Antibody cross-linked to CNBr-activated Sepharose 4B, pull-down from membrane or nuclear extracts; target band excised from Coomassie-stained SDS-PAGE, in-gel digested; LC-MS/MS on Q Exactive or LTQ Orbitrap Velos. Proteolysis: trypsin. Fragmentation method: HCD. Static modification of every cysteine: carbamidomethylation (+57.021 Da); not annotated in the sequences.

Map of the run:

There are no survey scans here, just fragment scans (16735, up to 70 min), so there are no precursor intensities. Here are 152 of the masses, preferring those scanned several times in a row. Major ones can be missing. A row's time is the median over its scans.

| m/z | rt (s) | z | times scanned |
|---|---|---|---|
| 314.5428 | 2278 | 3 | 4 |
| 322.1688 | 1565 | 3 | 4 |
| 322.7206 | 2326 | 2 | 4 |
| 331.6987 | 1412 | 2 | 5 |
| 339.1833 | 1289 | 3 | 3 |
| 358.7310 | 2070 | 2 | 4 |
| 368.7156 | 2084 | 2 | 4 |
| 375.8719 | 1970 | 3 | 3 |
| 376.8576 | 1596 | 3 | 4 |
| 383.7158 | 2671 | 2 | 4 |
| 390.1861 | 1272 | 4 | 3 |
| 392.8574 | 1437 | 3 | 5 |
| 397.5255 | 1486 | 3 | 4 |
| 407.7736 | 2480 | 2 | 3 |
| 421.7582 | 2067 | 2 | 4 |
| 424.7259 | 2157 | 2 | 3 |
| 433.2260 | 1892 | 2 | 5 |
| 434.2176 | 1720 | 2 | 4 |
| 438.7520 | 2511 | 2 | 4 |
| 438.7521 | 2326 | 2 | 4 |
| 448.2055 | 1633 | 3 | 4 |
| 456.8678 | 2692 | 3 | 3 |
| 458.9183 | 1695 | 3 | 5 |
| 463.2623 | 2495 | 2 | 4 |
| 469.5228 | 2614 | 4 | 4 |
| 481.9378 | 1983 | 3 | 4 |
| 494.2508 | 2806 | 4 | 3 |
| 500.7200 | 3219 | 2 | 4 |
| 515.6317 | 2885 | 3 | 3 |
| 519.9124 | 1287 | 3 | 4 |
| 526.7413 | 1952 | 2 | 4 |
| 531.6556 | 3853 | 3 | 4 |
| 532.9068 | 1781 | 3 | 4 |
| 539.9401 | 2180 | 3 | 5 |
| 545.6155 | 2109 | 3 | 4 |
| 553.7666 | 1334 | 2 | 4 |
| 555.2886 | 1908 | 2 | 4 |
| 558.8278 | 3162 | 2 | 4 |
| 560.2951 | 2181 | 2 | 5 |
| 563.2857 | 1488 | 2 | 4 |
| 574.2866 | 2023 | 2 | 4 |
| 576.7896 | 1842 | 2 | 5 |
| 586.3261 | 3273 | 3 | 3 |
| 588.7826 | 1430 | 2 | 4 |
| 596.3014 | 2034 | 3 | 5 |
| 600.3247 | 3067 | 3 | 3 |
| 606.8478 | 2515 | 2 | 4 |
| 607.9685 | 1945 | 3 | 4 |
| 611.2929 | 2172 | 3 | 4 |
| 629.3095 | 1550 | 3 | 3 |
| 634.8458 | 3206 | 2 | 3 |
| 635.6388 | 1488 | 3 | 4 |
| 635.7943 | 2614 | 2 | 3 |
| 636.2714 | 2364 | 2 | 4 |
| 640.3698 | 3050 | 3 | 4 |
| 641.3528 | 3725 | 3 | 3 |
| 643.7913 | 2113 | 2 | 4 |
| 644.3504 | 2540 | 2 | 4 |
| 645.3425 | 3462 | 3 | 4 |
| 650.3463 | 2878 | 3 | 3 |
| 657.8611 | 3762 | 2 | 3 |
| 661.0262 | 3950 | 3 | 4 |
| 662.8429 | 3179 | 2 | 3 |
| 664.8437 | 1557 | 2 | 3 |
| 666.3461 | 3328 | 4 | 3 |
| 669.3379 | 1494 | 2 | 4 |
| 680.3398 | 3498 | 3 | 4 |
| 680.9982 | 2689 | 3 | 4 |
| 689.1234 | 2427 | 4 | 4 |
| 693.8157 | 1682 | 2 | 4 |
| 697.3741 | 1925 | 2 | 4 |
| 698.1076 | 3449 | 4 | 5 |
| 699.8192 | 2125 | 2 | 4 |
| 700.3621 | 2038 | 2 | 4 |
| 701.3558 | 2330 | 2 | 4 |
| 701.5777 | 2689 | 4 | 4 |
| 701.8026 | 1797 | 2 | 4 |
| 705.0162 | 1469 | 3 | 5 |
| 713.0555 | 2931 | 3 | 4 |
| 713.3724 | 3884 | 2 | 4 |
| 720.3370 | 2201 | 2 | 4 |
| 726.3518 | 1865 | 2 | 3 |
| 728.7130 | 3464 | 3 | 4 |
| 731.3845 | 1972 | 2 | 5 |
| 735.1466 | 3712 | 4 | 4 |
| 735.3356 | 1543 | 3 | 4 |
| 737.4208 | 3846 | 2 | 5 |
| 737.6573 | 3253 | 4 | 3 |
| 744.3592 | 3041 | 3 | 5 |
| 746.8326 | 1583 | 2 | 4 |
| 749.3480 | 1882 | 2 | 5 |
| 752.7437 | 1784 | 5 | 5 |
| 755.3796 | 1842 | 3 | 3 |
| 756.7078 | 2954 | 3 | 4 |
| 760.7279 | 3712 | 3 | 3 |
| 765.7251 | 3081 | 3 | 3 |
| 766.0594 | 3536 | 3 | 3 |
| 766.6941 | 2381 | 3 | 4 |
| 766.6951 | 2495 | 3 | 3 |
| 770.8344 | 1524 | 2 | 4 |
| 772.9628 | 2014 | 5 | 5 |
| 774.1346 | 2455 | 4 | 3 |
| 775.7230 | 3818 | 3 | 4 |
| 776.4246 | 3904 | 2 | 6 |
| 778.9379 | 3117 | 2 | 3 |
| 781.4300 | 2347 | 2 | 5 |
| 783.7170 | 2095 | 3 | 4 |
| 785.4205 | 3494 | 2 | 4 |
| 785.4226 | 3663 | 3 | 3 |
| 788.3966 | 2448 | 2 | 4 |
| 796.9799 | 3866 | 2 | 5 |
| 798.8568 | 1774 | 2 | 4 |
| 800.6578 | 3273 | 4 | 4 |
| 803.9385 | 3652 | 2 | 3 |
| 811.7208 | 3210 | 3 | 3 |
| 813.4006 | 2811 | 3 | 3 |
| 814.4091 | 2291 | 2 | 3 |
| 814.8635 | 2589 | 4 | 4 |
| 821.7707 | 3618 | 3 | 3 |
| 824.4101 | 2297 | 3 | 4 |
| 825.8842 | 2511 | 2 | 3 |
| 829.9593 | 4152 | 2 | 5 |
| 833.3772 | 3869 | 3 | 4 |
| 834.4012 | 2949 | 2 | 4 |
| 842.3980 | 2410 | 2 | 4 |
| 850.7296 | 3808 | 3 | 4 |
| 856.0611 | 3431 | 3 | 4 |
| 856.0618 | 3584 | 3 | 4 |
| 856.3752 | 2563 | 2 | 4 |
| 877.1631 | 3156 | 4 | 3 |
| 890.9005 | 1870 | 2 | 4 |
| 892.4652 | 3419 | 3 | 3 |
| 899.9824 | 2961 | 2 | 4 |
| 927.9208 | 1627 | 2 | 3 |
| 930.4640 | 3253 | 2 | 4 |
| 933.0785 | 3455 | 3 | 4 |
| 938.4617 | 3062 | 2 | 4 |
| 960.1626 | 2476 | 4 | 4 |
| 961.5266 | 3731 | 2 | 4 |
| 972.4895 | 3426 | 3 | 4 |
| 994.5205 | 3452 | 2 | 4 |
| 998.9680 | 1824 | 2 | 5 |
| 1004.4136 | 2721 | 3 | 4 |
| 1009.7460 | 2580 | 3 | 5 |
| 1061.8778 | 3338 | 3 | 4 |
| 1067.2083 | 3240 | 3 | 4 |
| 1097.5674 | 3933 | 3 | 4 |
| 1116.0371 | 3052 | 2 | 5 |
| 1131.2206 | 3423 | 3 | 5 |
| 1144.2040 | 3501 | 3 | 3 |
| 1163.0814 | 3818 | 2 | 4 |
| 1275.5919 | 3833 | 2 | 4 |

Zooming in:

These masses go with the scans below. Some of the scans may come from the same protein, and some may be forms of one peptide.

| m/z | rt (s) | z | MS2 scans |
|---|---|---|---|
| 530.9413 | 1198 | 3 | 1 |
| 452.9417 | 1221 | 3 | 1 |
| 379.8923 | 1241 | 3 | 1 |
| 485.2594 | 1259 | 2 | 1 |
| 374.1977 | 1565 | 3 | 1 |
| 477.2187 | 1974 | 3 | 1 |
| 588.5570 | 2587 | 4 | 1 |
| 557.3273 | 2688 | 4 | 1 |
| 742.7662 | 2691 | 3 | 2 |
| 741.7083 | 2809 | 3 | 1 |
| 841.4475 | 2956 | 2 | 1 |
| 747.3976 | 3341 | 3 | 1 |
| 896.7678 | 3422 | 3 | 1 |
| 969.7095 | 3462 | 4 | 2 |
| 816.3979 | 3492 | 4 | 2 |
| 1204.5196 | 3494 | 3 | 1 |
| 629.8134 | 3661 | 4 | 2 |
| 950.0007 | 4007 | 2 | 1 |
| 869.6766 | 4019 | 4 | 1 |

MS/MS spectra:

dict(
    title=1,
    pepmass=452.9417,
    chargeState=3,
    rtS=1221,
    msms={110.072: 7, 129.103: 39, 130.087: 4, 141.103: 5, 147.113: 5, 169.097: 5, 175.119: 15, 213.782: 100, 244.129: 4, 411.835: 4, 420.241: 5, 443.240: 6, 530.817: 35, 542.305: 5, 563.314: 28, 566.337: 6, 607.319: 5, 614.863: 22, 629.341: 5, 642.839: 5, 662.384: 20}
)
Labelled peaks: 129.103 (y1-H2O+) | 130.087 (y1-NH3+) | 147.113 (y1+) | 530.817 (y10++) | 566.337 (y11++) | 614.863 (y12++)
Best candidate: KPAPPRPKPPSGK 0.90
From: Epidermal growth factor receptor substrate 15-like 1 (EPS15L1, Q9UBC2, Homo sapiens)

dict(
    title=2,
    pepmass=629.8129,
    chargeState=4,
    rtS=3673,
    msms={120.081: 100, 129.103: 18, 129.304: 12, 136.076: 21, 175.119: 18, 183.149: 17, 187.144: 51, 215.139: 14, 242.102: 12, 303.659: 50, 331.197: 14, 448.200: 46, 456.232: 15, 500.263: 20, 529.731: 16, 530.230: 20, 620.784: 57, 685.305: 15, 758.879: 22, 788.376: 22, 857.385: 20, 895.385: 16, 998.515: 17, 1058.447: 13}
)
Labelled peaks: 120.081 (immonium F) | 129.103 (y1-H2O+) | 136.076 (immonium Y) | 331.197 (y3+) | 448.200 (b7++) | 529.731 (b8++) | 530.230 (b8++ isotope) | 620.784 (b10-H2O++) | 788.376 (y7+) | 895.385 (b7+) | 998.515 (y9+) | 1058.447 (b8+)
Best candidate: HREDIEDYISLFPLDDVQPSK 0.90
From: Mediator of RNA polymerase II transcription subunit 24 (MED24, O75448, Homo sapiens)

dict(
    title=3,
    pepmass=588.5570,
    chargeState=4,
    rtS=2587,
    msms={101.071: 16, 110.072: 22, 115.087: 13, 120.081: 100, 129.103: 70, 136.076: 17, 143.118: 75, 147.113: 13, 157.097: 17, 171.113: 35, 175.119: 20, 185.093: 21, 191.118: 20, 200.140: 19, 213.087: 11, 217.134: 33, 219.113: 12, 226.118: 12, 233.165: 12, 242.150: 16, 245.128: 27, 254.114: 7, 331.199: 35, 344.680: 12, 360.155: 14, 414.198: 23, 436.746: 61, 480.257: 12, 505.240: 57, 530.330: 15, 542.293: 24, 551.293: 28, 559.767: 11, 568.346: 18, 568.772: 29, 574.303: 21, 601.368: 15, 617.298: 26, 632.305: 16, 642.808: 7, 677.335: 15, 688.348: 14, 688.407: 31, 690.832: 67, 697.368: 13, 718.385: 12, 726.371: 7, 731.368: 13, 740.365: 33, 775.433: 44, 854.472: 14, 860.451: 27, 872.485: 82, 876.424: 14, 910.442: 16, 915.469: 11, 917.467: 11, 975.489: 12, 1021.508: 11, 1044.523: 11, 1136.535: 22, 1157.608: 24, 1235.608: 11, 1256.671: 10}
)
Labelled peaks: 120.081 (immonium F) | 129.103 (y1-H2O+) | 147.113 (y1+) | 157.097 (y3-H2O++) | 185.093 (internal PS) | 200.140 (internal AK) | 213.087 (internal DP) | 217.134 (internal PF-CO) | 245.128 (internal PF) | 331.199 (y3+) | 360.155 (internal DPF) | 414.198 (internal PSSAA) | 436.746 (y9++) | 505.240 (b5+) | 530.330 (y5+) | 542.293 (internal PSSAAK) | 559.767 (b11-H2O++) | 568.772 (b11++) | 601.368 (y6+) | 617.298 (b12++) | 632.305 (internal PFSGKD) | 690.832 (b13++) | 731.368 (b14-H2O++) | 740.365 (b14++) | 775.433 (y8+) | 854.472 (y9-H2O+) | 872.485 (y9+) | 915.469 (y18-NH3++) | 1021.508 (b10+) | 1136.535 (b11+)
Best candidate: KGFGDPFSGKDPFVPSSAAKPSK 0.99
From: Epidermal growth factor receptor substrate 15-like 1 (EPS15L1, Q9UBC2, Homo sapiens)

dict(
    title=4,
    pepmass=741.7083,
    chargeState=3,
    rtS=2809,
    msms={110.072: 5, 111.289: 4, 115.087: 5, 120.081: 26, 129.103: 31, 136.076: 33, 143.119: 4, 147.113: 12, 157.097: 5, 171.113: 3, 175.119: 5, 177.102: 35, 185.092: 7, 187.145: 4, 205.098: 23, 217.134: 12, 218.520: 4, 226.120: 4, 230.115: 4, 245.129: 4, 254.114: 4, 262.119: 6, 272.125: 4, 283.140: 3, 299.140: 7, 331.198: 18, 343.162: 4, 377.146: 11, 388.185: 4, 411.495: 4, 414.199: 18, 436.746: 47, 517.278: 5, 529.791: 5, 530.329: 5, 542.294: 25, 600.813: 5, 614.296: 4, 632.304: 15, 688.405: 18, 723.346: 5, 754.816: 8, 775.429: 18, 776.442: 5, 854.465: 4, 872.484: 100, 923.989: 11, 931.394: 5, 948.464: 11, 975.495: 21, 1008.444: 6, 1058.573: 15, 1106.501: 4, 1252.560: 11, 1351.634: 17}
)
Against scan 3, this peptide measures about 128.10 Da lighter. The peaks in common include scan 3's y1+, y3+, y5+, y8+, y9+ and y9++. Shifted by that mass: that scan's b5+ to 377.146 (b4+ here), b11+ to 1008.444 (b10+ here).
Labelled peaks: 120.081 (immonium F) | 129.103 (y1-H2O+) | 147.113 (y1+) | 157.097 (y3-H2O++) | 177.102 (a2+) | 185.092 (internal PS) | 205.098 (b2+) | 217.134 (internal PF-CO) | 230.115 (internal SAA) | 245.129 (internal PF) | 254.114 (internal PSS-H2O) | 262.119 (b3+) | 272.125 (internal PSS) | 331.198 (y3+) | 343.162 (internal PSSA) | 377.146 (b4+) | 388.185 (internal SGKD) | 414.199 (internal PSSAA) | 436.746 (y9++) | 517.278 (internal PFSGK) | 530.329 (y5+) | 542.294 (internal PSSAAK) | 632.304 (internal PFSGKD) | 688.405 (y7+) | 775.429 (y8+) | 872.484 (y9+) | 923.989 (y18++) | 1008.444 (b10+) | 1252.560 (b12+) | 1351.634 (b13+)
Best candidate: GFGDPFSGKDPFVPSSAAKPSK 0.99
From: Epidermal growth factor receptor substrate 15-like 1 (EPS15L1, Q9UBC2, Homo sapiens)

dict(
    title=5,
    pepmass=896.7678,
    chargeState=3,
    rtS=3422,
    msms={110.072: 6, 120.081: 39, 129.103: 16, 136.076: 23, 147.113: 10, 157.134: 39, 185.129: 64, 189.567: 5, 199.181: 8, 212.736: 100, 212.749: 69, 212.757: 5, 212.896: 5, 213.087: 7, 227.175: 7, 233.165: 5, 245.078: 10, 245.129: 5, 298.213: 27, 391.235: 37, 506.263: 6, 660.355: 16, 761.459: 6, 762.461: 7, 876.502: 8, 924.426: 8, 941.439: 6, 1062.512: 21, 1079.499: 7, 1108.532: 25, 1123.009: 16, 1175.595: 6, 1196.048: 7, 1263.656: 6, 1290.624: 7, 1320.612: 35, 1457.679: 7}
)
Labelled peaks: 110.072 (immonium H) | 120.081 (immonium F) | 129.103 (y1-H2O+) | 147.113 (y1+) | 157.134 (a2+) | 185.129 (b2+) | 199.181 (internal LL-CO) | 213.087 (internal PD) | 227.175 (internal LL) | 245.078 (internal ED) | 245.129 (internal PF) | 298.213 (b3+) | 391.235 (y3+) | 506.263 (y4+) | 1108.532 (y9+) | 1196.048 (y20++) | 1320.612 (y11+) | 1457.679 (y12+)
Best candidate: ALLFSNNTQELHPDPFQTEDPFK 0.90
From: Epidermal growth factor receptor substrate 15-like 1 (EPS15L1, Q9UBC2, Homo sapiens)

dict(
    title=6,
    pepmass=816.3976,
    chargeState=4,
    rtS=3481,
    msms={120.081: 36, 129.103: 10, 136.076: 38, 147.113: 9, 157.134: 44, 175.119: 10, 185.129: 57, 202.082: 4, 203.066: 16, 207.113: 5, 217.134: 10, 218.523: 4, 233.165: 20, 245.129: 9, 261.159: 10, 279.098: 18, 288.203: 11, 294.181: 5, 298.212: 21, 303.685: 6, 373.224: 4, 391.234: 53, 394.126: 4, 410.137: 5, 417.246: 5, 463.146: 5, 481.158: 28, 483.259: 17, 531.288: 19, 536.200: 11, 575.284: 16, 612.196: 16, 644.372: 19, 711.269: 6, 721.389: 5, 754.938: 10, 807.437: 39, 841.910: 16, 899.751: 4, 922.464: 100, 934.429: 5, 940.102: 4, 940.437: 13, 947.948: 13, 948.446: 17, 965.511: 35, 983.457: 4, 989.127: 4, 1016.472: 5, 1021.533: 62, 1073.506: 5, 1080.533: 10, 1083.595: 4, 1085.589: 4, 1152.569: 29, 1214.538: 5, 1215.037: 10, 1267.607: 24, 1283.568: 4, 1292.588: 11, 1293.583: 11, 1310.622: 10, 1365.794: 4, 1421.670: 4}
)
Compared with scan 5, the neutral mass is about 574.28 Da heavier. Shared peaks include that scan's b2+, b3+, y1+ and y3+. Shifted by that mass: that scan's y4+ to 1080.533 (y9+ here).
Labelled peaks: 120.081 (immonium F) | 129.103 (y1-H2O+) | 147.113 (y1+) | 157.134 (a2+) | 185.129 (b2+) | 294.181 (y2+) | 298.212 (b3+) | 373.224 (y3-H2O+) | 391.234 (y3+) | 483.259 (y8++) | 575.284 (y5-H2O+) | 721.389 (y6+) | 841.910 (y14++) | 940.102 (y24+++) | 940.437 (y24+++ isotope) | 947.948 (y16++) | 948.446 (y16++ isotope) | 965.511 (y8+) | 989.127 (y25+++) | 1016.472 (y17++) | 1080.533 (y9+) | 1310.622 (y11+) | 1421.670 (y12-NH3+)
Best candidate: ALLFSNNTQELHPDPFQTEDPFKSDPFK 0.90
From: Epidermal growth factor receptor substrate 15-like 1 (EPS15L1, Q9UBC2, Homo sapiens)
Likely interfering peptide: SDYDMVDYLNELR/2 at m/z 816.86, with 175.119 (y1+) | 203.066 (b2+) | 288.203 (y2+) | 417.246 (y3+) | 481.158 (b4+) | 531.288 (y4+) | 612.196 (b5+) | 644.372 (y5+) | 711.269 (b6+) | 807.437 (y6+) | 922.464 (y7+) | 1021.533 (y8+) | 1152.569 (y9+) | 1267.607 (y10+)

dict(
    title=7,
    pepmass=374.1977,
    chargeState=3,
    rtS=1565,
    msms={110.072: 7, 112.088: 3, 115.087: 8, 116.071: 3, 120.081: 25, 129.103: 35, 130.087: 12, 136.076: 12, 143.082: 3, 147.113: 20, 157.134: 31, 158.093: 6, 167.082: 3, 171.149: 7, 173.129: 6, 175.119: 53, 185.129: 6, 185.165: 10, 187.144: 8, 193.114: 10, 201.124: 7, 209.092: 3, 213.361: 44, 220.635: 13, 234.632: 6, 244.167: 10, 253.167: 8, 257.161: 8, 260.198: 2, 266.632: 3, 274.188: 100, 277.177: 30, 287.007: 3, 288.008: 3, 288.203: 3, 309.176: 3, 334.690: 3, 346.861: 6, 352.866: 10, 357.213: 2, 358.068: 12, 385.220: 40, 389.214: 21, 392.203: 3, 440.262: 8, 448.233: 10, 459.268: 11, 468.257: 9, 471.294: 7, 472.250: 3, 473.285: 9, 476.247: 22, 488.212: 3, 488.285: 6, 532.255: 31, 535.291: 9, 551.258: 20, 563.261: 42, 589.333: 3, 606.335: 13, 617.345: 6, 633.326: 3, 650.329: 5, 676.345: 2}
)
Labelled peaks: 112.088 (immonium R-NH3) | 158.093 (y1-NH3+) | 175.119 (y1+) | 193.114 (b3++) | 253.167 (b2-NH3+) | 257.161 (y2-NH3+) | 266.632 (b4++) | 274.188 (y2+) | 352.866 (prec-CH4SO+++) | 385.220 (b3+) | 389.214 (y3+) | 468.257 (b4-CH4SO+) | 476.247 (y4+) | 532.255 (b4+) | 589.333 (y5+)
Best candidate: LRDM(+15.99)LSDVR 0.99
From: Epidermal growth factor receptor substrate 15-like 1 (EPS15L1, Q9UBC2, Homo sapiens)

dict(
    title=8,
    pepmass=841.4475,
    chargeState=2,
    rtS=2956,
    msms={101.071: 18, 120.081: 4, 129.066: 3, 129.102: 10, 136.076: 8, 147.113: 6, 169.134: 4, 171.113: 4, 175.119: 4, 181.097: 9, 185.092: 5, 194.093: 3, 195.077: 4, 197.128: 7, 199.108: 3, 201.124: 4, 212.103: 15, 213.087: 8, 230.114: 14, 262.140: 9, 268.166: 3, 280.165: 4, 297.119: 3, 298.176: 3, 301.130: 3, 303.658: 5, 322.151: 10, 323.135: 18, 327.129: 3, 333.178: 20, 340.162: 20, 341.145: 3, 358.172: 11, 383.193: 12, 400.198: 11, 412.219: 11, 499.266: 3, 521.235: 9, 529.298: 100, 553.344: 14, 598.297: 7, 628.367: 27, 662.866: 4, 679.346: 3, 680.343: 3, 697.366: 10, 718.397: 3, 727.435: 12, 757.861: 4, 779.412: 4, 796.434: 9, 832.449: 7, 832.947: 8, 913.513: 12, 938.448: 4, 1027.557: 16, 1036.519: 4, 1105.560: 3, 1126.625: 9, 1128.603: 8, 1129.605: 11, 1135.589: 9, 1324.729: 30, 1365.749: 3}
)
Labelled peaks: 101.071 (a1+) | 129.102 (y1-H2O+) | 147.113 (y1+) | 169.134 (internal VP-CO) | 171.113 (internal VA) | 181.097 (internal PT-H2O) | 197.128 (internal VP) | 199.108 (internal PT) | 201.124 (internal TV) | 212.103 (b2-H2O+) | 213.087 (b2-NH3+) | 230.114 (b2+) | 262.140 (y2+) | 268.166 (internal PVA) | 280.165 (internal PTV-H2O) | 298.176 (internal PTV) | 301.130 (internal NW) | 333.178 (y3+) | 340.162 (b3-H2O+) | 341.145 (b3-NH3+) | 358.172 (b3+) | 383.193 (internal PVAD) | 400.198 (internal VNW) | 412.219 (internal PTVN) | 499.266 (internal VNWV) | 529.298 (y5+) | 598.297 (internal PTVNW) | 628.367 (y6+) | 662.866 (y12++) | 697.366 (internal PTVNWV) | 727.435 (y7+) | 832.449 (prec-H2O++) | 832.947 (prec-H2O++ isotope) | 913.513 (y8+) | 1027.557 (y9+) | 1036.519 (b9-H2O+) | 1126.625 (y10+) | 1135.589 (b10-H2O+) | 1324.729 (y12+)
Best candidate: QTQPTVNWVVPVADK 0.99
From: Epidermal growth factor receptor substrate 15-like 1 (EPS15L1, Q9UBC2, Homo sapiens)

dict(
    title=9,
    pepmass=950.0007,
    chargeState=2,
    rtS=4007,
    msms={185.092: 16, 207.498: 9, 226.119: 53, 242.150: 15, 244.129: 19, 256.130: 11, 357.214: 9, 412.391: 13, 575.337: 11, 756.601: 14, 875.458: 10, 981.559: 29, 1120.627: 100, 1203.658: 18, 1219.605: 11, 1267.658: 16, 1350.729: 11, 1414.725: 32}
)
Labelled peaks: 226.119 (b3-H2O+) | 242.150 (internal LQ) | 244.129 (b3+) | 357.214 (b4+) | 575.337 (y5+) | 1120.627 (y10+) | 1203.658 (y11-CH4SO+) | 1267.658 (y11+) | 1350.729 (y12-CH4SO+) | 1414.725 (y12+)
Best candidate: GSVLQFM(+15.99)PFTTVSELVK 0.90
From: Mediator of RNA polymerase II transcription subunit 24 (MED24, O75448, Homo sapiens)

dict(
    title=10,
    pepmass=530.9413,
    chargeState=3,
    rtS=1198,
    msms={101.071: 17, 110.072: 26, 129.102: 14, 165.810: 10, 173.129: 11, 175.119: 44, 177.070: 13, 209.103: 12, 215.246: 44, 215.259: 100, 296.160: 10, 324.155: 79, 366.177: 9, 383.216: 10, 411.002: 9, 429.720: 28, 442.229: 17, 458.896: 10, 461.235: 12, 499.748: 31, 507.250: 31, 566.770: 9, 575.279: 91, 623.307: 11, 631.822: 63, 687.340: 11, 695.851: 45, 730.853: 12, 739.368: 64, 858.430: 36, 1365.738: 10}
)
Labelled peaks: 101.071 (immonium Q) | 110.072 (immonium H) | 173.129 (a2+) | 175.119 (y1+) | 209.103 (internal AH) | 383.216 (y3+) | 442.229 (y7++) | 566.770 (y9-NH3++) | 575.279 (y9++) | 623.307 (y10-NH3++) | 631.822 (y10++) | 687.340 (y11-NH3++) | 695.851 (y11++) | 730.853 (y12-NH3++) | 739.368 (y12++)
Best candidate: LSQLHESRQEAHR 0.99
From: Epidermal growth factor receptor substrate 15-like 1 (EPS15L1, Q9UBC2, Homo sapiens)

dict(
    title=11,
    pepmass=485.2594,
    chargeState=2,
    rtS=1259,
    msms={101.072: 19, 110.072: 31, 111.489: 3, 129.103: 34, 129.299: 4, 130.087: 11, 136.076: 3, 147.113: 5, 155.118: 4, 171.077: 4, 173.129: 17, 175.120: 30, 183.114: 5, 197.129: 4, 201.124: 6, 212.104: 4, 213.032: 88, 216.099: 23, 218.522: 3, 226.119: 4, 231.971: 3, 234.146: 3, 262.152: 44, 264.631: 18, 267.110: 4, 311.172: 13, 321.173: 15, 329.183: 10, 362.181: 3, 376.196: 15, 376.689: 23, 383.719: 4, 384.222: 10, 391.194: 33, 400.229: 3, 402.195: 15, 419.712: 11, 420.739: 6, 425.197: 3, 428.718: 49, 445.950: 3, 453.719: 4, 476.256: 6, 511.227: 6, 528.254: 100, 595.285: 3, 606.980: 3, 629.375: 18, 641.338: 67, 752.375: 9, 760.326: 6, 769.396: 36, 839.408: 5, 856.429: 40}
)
Compared with scan 10, this peptide measures about 621.30 Da lighter. Shared peaks include that scan's y1+. Moved by the same mass, divided by the ion's charge: scan 10's y9++ to 264.631 (y4++ here), y10++ to 321.173 (y5++ here), y12++ to 428.718 (y7++ here).
Labelled peaks: 101.072 (immonium Q) | 110.072 (immonium H) | 173.129 (a2+) | 175.120 (y1+) | 183.114 (b2-H2O+) | 201.124 (b2+) | 216.099 (internal SQ) | 262.152 (y2+) | 264.631 (y4++) | 267.110 (internal HE) | 311.172 (b3-H2O+) | 321.173 (y5++) | 329.183 (b3+) | 376.196 (y6-H2O++) | 376.689 (y6-NH3++) | 391.194 (y3+) | 419.712 (y7-H2O++) | 428.718 (y7++) | 476.256 (prec-H2O++) | 511.227 (y4-NH3+) | 528.254 (y4+) | 641.338 (y5+) | 752.375 (y6-NH3+) | 769.396 (y6+) | 839.408 (y7-NH3+) | 856.429 (y7+)
Best candidate: LSQLHESR 0.99
From: Epidermal growth factor receptor substrate 15-like 1 (EPS15L1, Q9UBC2, Homo sapiens)

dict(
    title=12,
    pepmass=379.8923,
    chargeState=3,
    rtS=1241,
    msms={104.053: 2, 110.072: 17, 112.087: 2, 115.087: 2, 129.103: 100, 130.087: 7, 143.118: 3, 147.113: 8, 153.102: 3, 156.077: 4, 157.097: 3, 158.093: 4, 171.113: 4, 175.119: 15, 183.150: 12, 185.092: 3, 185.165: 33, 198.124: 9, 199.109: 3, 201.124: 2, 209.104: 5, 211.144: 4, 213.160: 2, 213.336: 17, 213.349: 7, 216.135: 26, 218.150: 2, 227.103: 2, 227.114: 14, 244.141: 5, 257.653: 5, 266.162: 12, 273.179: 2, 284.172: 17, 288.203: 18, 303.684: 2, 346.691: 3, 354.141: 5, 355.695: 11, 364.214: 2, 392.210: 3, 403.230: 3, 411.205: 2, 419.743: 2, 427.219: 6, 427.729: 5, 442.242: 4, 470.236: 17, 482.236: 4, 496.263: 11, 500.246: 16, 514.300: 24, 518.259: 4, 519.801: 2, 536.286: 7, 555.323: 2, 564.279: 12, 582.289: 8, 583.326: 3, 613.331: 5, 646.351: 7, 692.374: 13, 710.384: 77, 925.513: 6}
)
Labelled peaks: 110.072 (immonium H) | 129.103 (y1-H2O+) | 130.087 (y1-NH3+) | 147.113 (y1+) | 185.165 (a2+) | 213.160 (b2+) | 266.162 (y2-H2O+) | 284.172 (y2+) | 346.691 (y6-H2O++) | 354.141 (internal SEH) | 355.695 (y6++) | 419.743 (y7++) | 427.219 (internal PISE) | 482.236 (y4-H2O+) | 500.246 (y4+) | 519.801 (y9++) | 564.279 (internal PISEH) | 613.331 (y5+) | 692.374 (y6-H2O+) | 710.384 (y6+) | 925.513 (y8+)
Best candidate: VISKPISEHK 0.99
From: NAD-dependent malic enzyme, mitochondrial (ME2, P23368, Homo sapiens)

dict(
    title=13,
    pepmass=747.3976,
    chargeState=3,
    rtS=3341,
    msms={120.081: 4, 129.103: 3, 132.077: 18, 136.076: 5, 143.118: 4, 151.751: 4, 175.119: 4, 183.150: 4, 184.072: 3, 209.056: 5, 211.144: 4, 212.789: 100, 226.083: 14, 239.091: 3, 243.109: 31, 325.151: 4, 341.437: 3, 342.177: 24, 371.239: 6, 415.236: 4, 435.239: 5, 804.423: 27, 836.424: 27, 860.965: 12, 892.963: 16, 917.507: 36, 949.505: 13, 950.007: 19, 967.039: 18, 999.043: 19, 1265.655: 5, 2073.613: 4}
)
Labelled peaks: 175.119 (y1+) | 226.083 (b2-NH3+) | 243.109 (b2+) | 325.151 (b3-NH3+) | 342.177 (b3+) | 371.239 (y3-CH4SO+) | 435.239 (y3+) | 804.423 (y14-CH4SO++) | 836.424 (y14++) | 860.965 (y15-CH4SO++) | 892.963 (y15++) | 917.507 (y16-CH4SO++) | 949.505 (y16++) | 950.007 (y16++ isotope) | 967.039 (y17-CH4SO++) | 999.043 (y17++)
Best candidate: NQVIIPLVLSPDRDEDLM(+15.99)R as its M+1 isotope 0.90
From: Mediator of RNA polymerase II transcription subunit 8 (MED8, Q96G25, Homo sapiens)

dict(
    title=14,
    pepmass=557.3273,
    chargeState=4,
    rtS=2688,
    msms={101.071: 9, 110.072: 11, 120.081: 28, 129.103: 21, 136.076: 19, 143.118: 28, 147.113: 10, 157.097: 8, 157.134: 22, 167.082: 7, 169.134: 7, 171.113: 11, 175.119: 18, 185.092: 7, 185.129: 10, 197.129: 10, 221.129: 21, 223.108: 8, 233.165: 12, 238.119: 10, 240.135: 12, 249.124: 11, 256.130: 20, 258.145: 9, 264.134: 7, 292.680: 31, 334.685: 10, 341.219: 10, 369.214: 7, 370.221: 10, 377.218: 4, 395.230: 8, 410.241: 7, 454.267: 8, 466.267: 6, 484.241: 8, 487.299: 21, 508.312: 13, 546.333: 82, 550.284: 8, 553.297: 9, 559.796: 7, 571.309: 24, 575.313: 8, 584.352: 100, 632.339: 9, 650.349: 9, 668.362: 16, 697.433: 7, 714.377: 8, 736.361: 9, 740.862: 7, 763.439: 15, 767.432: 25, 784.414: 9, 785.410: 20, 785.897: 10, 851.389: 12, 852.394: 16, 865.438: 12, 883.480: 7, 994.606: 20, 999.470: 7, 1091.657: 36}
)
Labelled peaks: 157.097 (internal PS-CO) | 157.134 (a2+) | 167.082 (internal PS-H2O) | 169.134 (internal PV-CO) | 175.119 (y1+) | 185.092 (internal PS) | 185.129 (b2+) | 197.129 (internal PV) | 238.119 (internal PSA-H2O) | 240.135 (internal EK-H2O) | 256.130 (internal PSA) | 258.145 (internal EK) | 292.680 (y5++) | 334.685 (b6++) | 369.214 (internal PSAL) | 395.230 (internal LPPS) | 410.241 (internal PPSK) | 454.267 (internal KEPV) | 466.267 (internal PSALP) | 484.241 (internal EKEP) | 487.299 (y4+) | 508.312 (internal PPSLI) | 546.333 (y10++) | 553.297 (b5-H2O+) | 571.309 (b5+) | 584.352 (y5+) | 650.349 (b6-H2O+) | 668.362 (b6+) | 697.433 (y6+) | 767.432 (b7+) | 994.606 (y9+) | 1091.657 (y10+)
Best candidate: ALEKEPVPSALPPSLIPPSKR 0.99
From: Epidermal growth factor receptor substrate 15-like 1 (EPS15L1, Q9UBC2, Homo sapiens)

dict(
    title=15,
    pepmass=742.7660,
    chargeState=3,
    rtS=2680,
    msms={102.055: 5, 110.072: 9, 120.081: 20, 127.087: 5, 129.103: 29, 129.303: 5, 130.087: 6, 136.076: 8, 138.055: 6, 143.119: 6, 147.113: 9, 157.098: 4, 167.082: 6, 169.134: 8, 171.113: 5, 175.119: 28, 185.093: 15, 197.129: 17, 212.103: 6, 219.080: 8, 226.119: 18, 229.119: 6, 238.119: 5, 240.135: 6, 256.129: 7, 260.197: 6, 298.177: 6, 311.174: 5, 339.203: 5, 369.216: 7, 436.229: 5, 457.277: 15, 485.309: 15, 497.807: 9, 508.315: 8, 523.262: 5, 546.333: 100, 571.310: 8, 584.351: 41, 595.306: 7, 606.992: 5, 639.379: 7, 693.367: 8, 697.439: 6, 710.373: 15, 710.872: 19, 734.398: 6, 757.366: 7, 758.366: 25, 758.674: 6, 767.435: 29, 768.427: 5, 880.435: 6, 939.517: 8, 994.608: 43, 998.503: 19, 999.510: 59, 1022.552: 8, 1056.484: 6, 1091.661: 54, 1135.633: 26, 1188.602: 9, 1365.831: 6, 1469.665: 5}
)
The same neutral mass as scan 14, in a different charge state and at about the same time. Recurring here: scan 14's b5+, b7+, y1+, y5+, y6+, y9+, y10+ and y10++.
Labelled peaks: 102.055 (immonium E) | 175.119 (y1+) | 238.119 (internal PSA-H2O) | 256.129 (internal PSA) | 298.177 (internal PSL) | 369.216 (internal PSAL) | 497.807 (y9++) | 508.315 (internal PPSLI) | 546.333 (y10++) | 571.310 (b5+) | 584.351 (y5+) | 697.439 (y6+) | 767.435 (b7+) | 994.608 (y9+) | 1022.552 (b10+) | 1091.661 (y10+) | 1135.633 (b11+)
Best candidate: ALEKEPVPSALPPSLIPPSKR 0.90
From: Epidermal growth factor receptor substrate 15-like 1 (EPS15L1, Q9UBC2, Homo sapiens)

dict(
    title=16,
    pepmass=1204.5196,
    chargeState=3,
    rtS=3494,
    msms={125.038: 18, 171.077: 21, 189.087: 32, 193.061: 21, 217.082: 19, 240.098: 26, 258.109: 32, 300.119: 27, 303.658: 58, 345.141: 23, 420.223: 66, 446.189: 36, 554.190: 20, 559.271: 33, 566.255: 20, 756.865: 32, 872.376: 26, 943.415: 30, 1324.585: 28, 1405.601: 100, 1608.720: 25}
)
Labelled peaks: no ion series assigned
Best candidate: unassigned

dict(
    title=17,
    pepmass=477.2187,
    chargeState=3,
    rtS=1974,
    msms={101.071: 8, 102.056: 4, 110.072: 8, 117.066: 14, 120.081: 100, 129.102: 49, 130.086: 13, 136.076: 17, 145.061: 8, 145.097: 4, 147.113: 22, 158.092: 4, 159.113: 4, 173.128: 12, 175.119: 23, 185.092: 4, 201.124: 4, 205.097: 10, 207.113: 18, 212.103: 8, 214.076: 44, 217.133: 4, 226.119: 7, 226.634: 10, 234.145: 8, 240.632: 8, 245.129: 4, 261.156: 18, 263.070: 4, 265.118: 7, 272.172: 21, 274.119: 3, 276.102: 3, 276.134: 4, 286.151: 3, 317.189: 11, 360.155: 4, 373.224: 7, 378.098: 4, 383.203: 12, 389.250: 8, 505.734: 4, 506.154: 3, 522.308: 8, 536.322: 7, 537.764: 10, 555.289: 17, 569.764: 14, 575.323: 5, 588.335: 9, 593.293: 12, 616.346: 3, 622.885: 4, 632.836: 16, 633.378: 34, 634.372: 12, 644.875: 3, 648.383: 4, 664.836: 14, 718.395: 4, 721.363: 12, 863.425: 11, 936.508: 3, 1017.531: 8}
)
Labelled peaks: 117.066 (a2+) | 120.081 (immonium F) | 129.102 (y1-H2O+) | 130.086 (y1-NH3+) | 145.061 (b2+) | 147.113 (y1+) | 261.156 (y2+) | 274.119 (b3-H2O+) | 276.102 (internal GAM(+15.99)) | 276.134 (internal FGA) | 317.189 (y5++) | 360.155 (internal DPF) | 373.224 (internal PFK) | 378.098 (internal M(+15.99)DD) | 389.250 (y3+) | 505.734 (y8++) | 536.322 (y4+) | 537.764 (y10-CH4SO++) | 569.764 (y10++) | 616.346 (y5-NH3+) | 633.378 (y5+) | 863.425 (y7+)
Best candidate: GSFGAM(+15.99)DDPFKNK 0.99
From: Epidermal growth factor receptor substrate 15-like 1 (EPS15L1, Q9UBC2, Homo sapiens)

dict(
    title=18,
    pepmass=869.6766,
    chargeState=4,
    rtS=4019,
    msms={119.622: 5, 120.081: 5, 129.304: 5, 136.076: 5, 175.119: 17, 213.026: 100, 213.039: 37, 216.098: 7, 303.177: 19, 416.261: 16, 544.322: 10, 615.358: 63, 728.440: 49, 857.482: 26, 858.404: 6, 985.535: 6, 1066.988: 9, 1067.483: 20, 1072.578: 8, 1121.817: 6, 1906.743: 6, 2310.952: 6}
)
Labelled peaks: 120.081 (immonium F) | 175.119 (y1+) | 216.098 (internal SQ) | 303.177 (y2+) | 416.261 (y3+) | 544.322 (y4+) | 615.358 (y5+) | 728.440 (y6+) | 857.482 (y7+) | 985.535 (y8+) | 1072.578 (y9+)
Best candidate: GTPGPDSSGSLGSGEFTGVKELDDISQEIAQLQR 0.90
From: Epidermal growth factor receptor substrate 15-like 1 (EPS15L1, Q9UBC2, Homo sapiens)

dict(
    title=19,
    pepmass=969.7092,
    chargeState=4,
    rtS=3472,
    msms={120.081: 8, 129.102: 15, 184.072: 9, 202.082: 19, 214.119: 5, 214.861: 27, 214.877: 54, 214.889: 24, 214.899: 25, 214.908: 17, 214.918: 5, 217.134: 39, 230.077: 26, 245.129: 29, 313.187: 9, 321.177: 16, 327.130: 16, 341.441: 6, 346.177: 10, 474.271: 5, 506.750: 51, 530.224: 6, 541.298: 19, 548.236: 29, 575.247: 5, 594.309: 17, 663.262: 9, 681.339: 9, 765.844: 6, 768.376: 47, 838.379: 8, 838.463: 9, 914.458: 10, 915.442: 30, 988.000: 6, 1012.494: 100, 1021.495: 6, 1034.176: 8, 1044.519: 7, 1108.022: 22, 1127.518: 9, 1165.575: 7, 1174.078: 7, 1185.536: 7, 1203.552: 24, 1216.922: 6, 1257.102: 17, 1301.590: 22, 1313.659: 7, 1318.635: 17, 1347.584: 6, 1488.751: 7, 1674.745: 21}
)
Labelled peaks: 120.081 (immonium F) | 129.102 (y1-H2O+) | 202.082 (a2+) | 217.134 (internal PF-CO) | 230.077 (b2+) | 245.129 (internal PF) | 313.187 (internal PSK) | 321.177 (y3+) | 327.130 (b3+) | 346.177 (internal PFT) | 474.271 (internal PFTK) | 506.750 (y10++) | 541.298 (internal PSKLD) | 548.236 (internal PFTSD) | 575.247 (b5+) | 594.309 (y6+) | 663.262 (internal PFESSD) | 681.339 (y7+) | 765.844 (b14-H2O++) | 768.376 (y8+) | 915.442 (y9+) | 1012.494 (y10+) | 1108.022 (y21++) | 1127.518 (y11+) | 1301.590 (y13+) | 1347.584 (b12-NH3+) | 1674.745 (y16+)
Best candidate: NDPFTSDPFTKNPSLPSKLDPFESSDPFSSSSVSSK 0.90
From: Epidermal growth factor receptor substrate 15-like 1 (EPS15L1, Q9UBC2, Homo sapiens)

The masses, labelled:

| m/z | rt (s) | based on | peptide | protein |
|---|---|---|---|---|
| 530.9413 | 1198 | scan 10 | LSQLHESRQEAHR | EPS15L1 |
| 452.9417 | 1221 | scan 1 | KPAPPRPKPPSGK | EPS15L1 |
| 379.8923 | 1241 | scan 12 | VISKPISEHK | ME2 |
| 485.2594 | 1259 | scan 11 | LSQLHESR | EPS15L1 |
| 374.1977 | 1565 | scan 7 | LRDM(+15.99)LSDVR | EPS15L1 |
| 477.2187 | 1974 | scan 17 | GSFGAM(+15.99)DDPFKNK | EPS15L1 |
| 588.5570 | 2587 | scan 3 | KGFGDPFSGKDPFVPSSAAKPSK | EPS15L1 |
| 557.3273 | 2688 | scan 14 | ALEKEPVPSALPPSLIPPSKR | EPS15L1 |
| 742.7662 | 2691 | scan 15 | ALEKEPVPSALPPSLIPPSKR | EPS15L1 |
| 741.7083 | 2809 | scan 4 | GFGDPFSGKDPFVPSSAAKPSK | EPS15L1 |
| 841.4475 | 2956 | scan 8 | QTQPTVNWVVPVADK | EPS15L1 |
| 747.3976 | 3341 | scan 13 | NQVIIPLVLSPDRDEDLM(+15.99)R as its M+1 isotope | MED8 |
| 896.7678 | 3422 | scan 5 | ALLFSNNTQELHPDPFQTEDPFK | EPS15L1 |
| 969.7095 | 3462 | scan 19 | NDPFTSDPFTKNPSLPSKLDPFESSDPFSSSSVSSK | EPS15L1 |
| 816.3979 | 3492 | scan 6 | ALLFSNNTQELHPDPFQTEDPFKSDPFK | EPS15L1 |
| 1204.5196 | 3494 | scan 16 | unassigned | - |
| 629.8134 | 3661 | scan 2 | HREDIEDYISLFPLDDVQPSK | MED24 |
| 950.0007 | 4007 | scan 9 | GSVLQFM(+15.99)PFTTVSELVK | MED24 |
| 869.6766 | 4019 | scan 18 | GTPGPDSSGSLGSGEFTGVKELDDISQEIAQLQR | EPS15L1 |

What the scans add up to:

- Scans 1, 3, 4, 5, 6, 7, 8, 10, 11, 14, 15, 17, 18 and 19: 13 peptides of Epidermal growth factor receptor substrate 15-like 1 (EPS15L1, Q9UBC2, Homo sapiens). These scans cover residues 194-214, 262-276, 365-398, 459-467, 547-559, 592-632, 684-719, 783-795 and 829-851 of its 864 residues.
- Scans 2 and 9: 2 peptides of Mediator of RNA polymerase II transcription subunit 24 (MED24, O75448, Homo sapiens). These scans cover residues 836-856 and 941-957 of its 989 residues.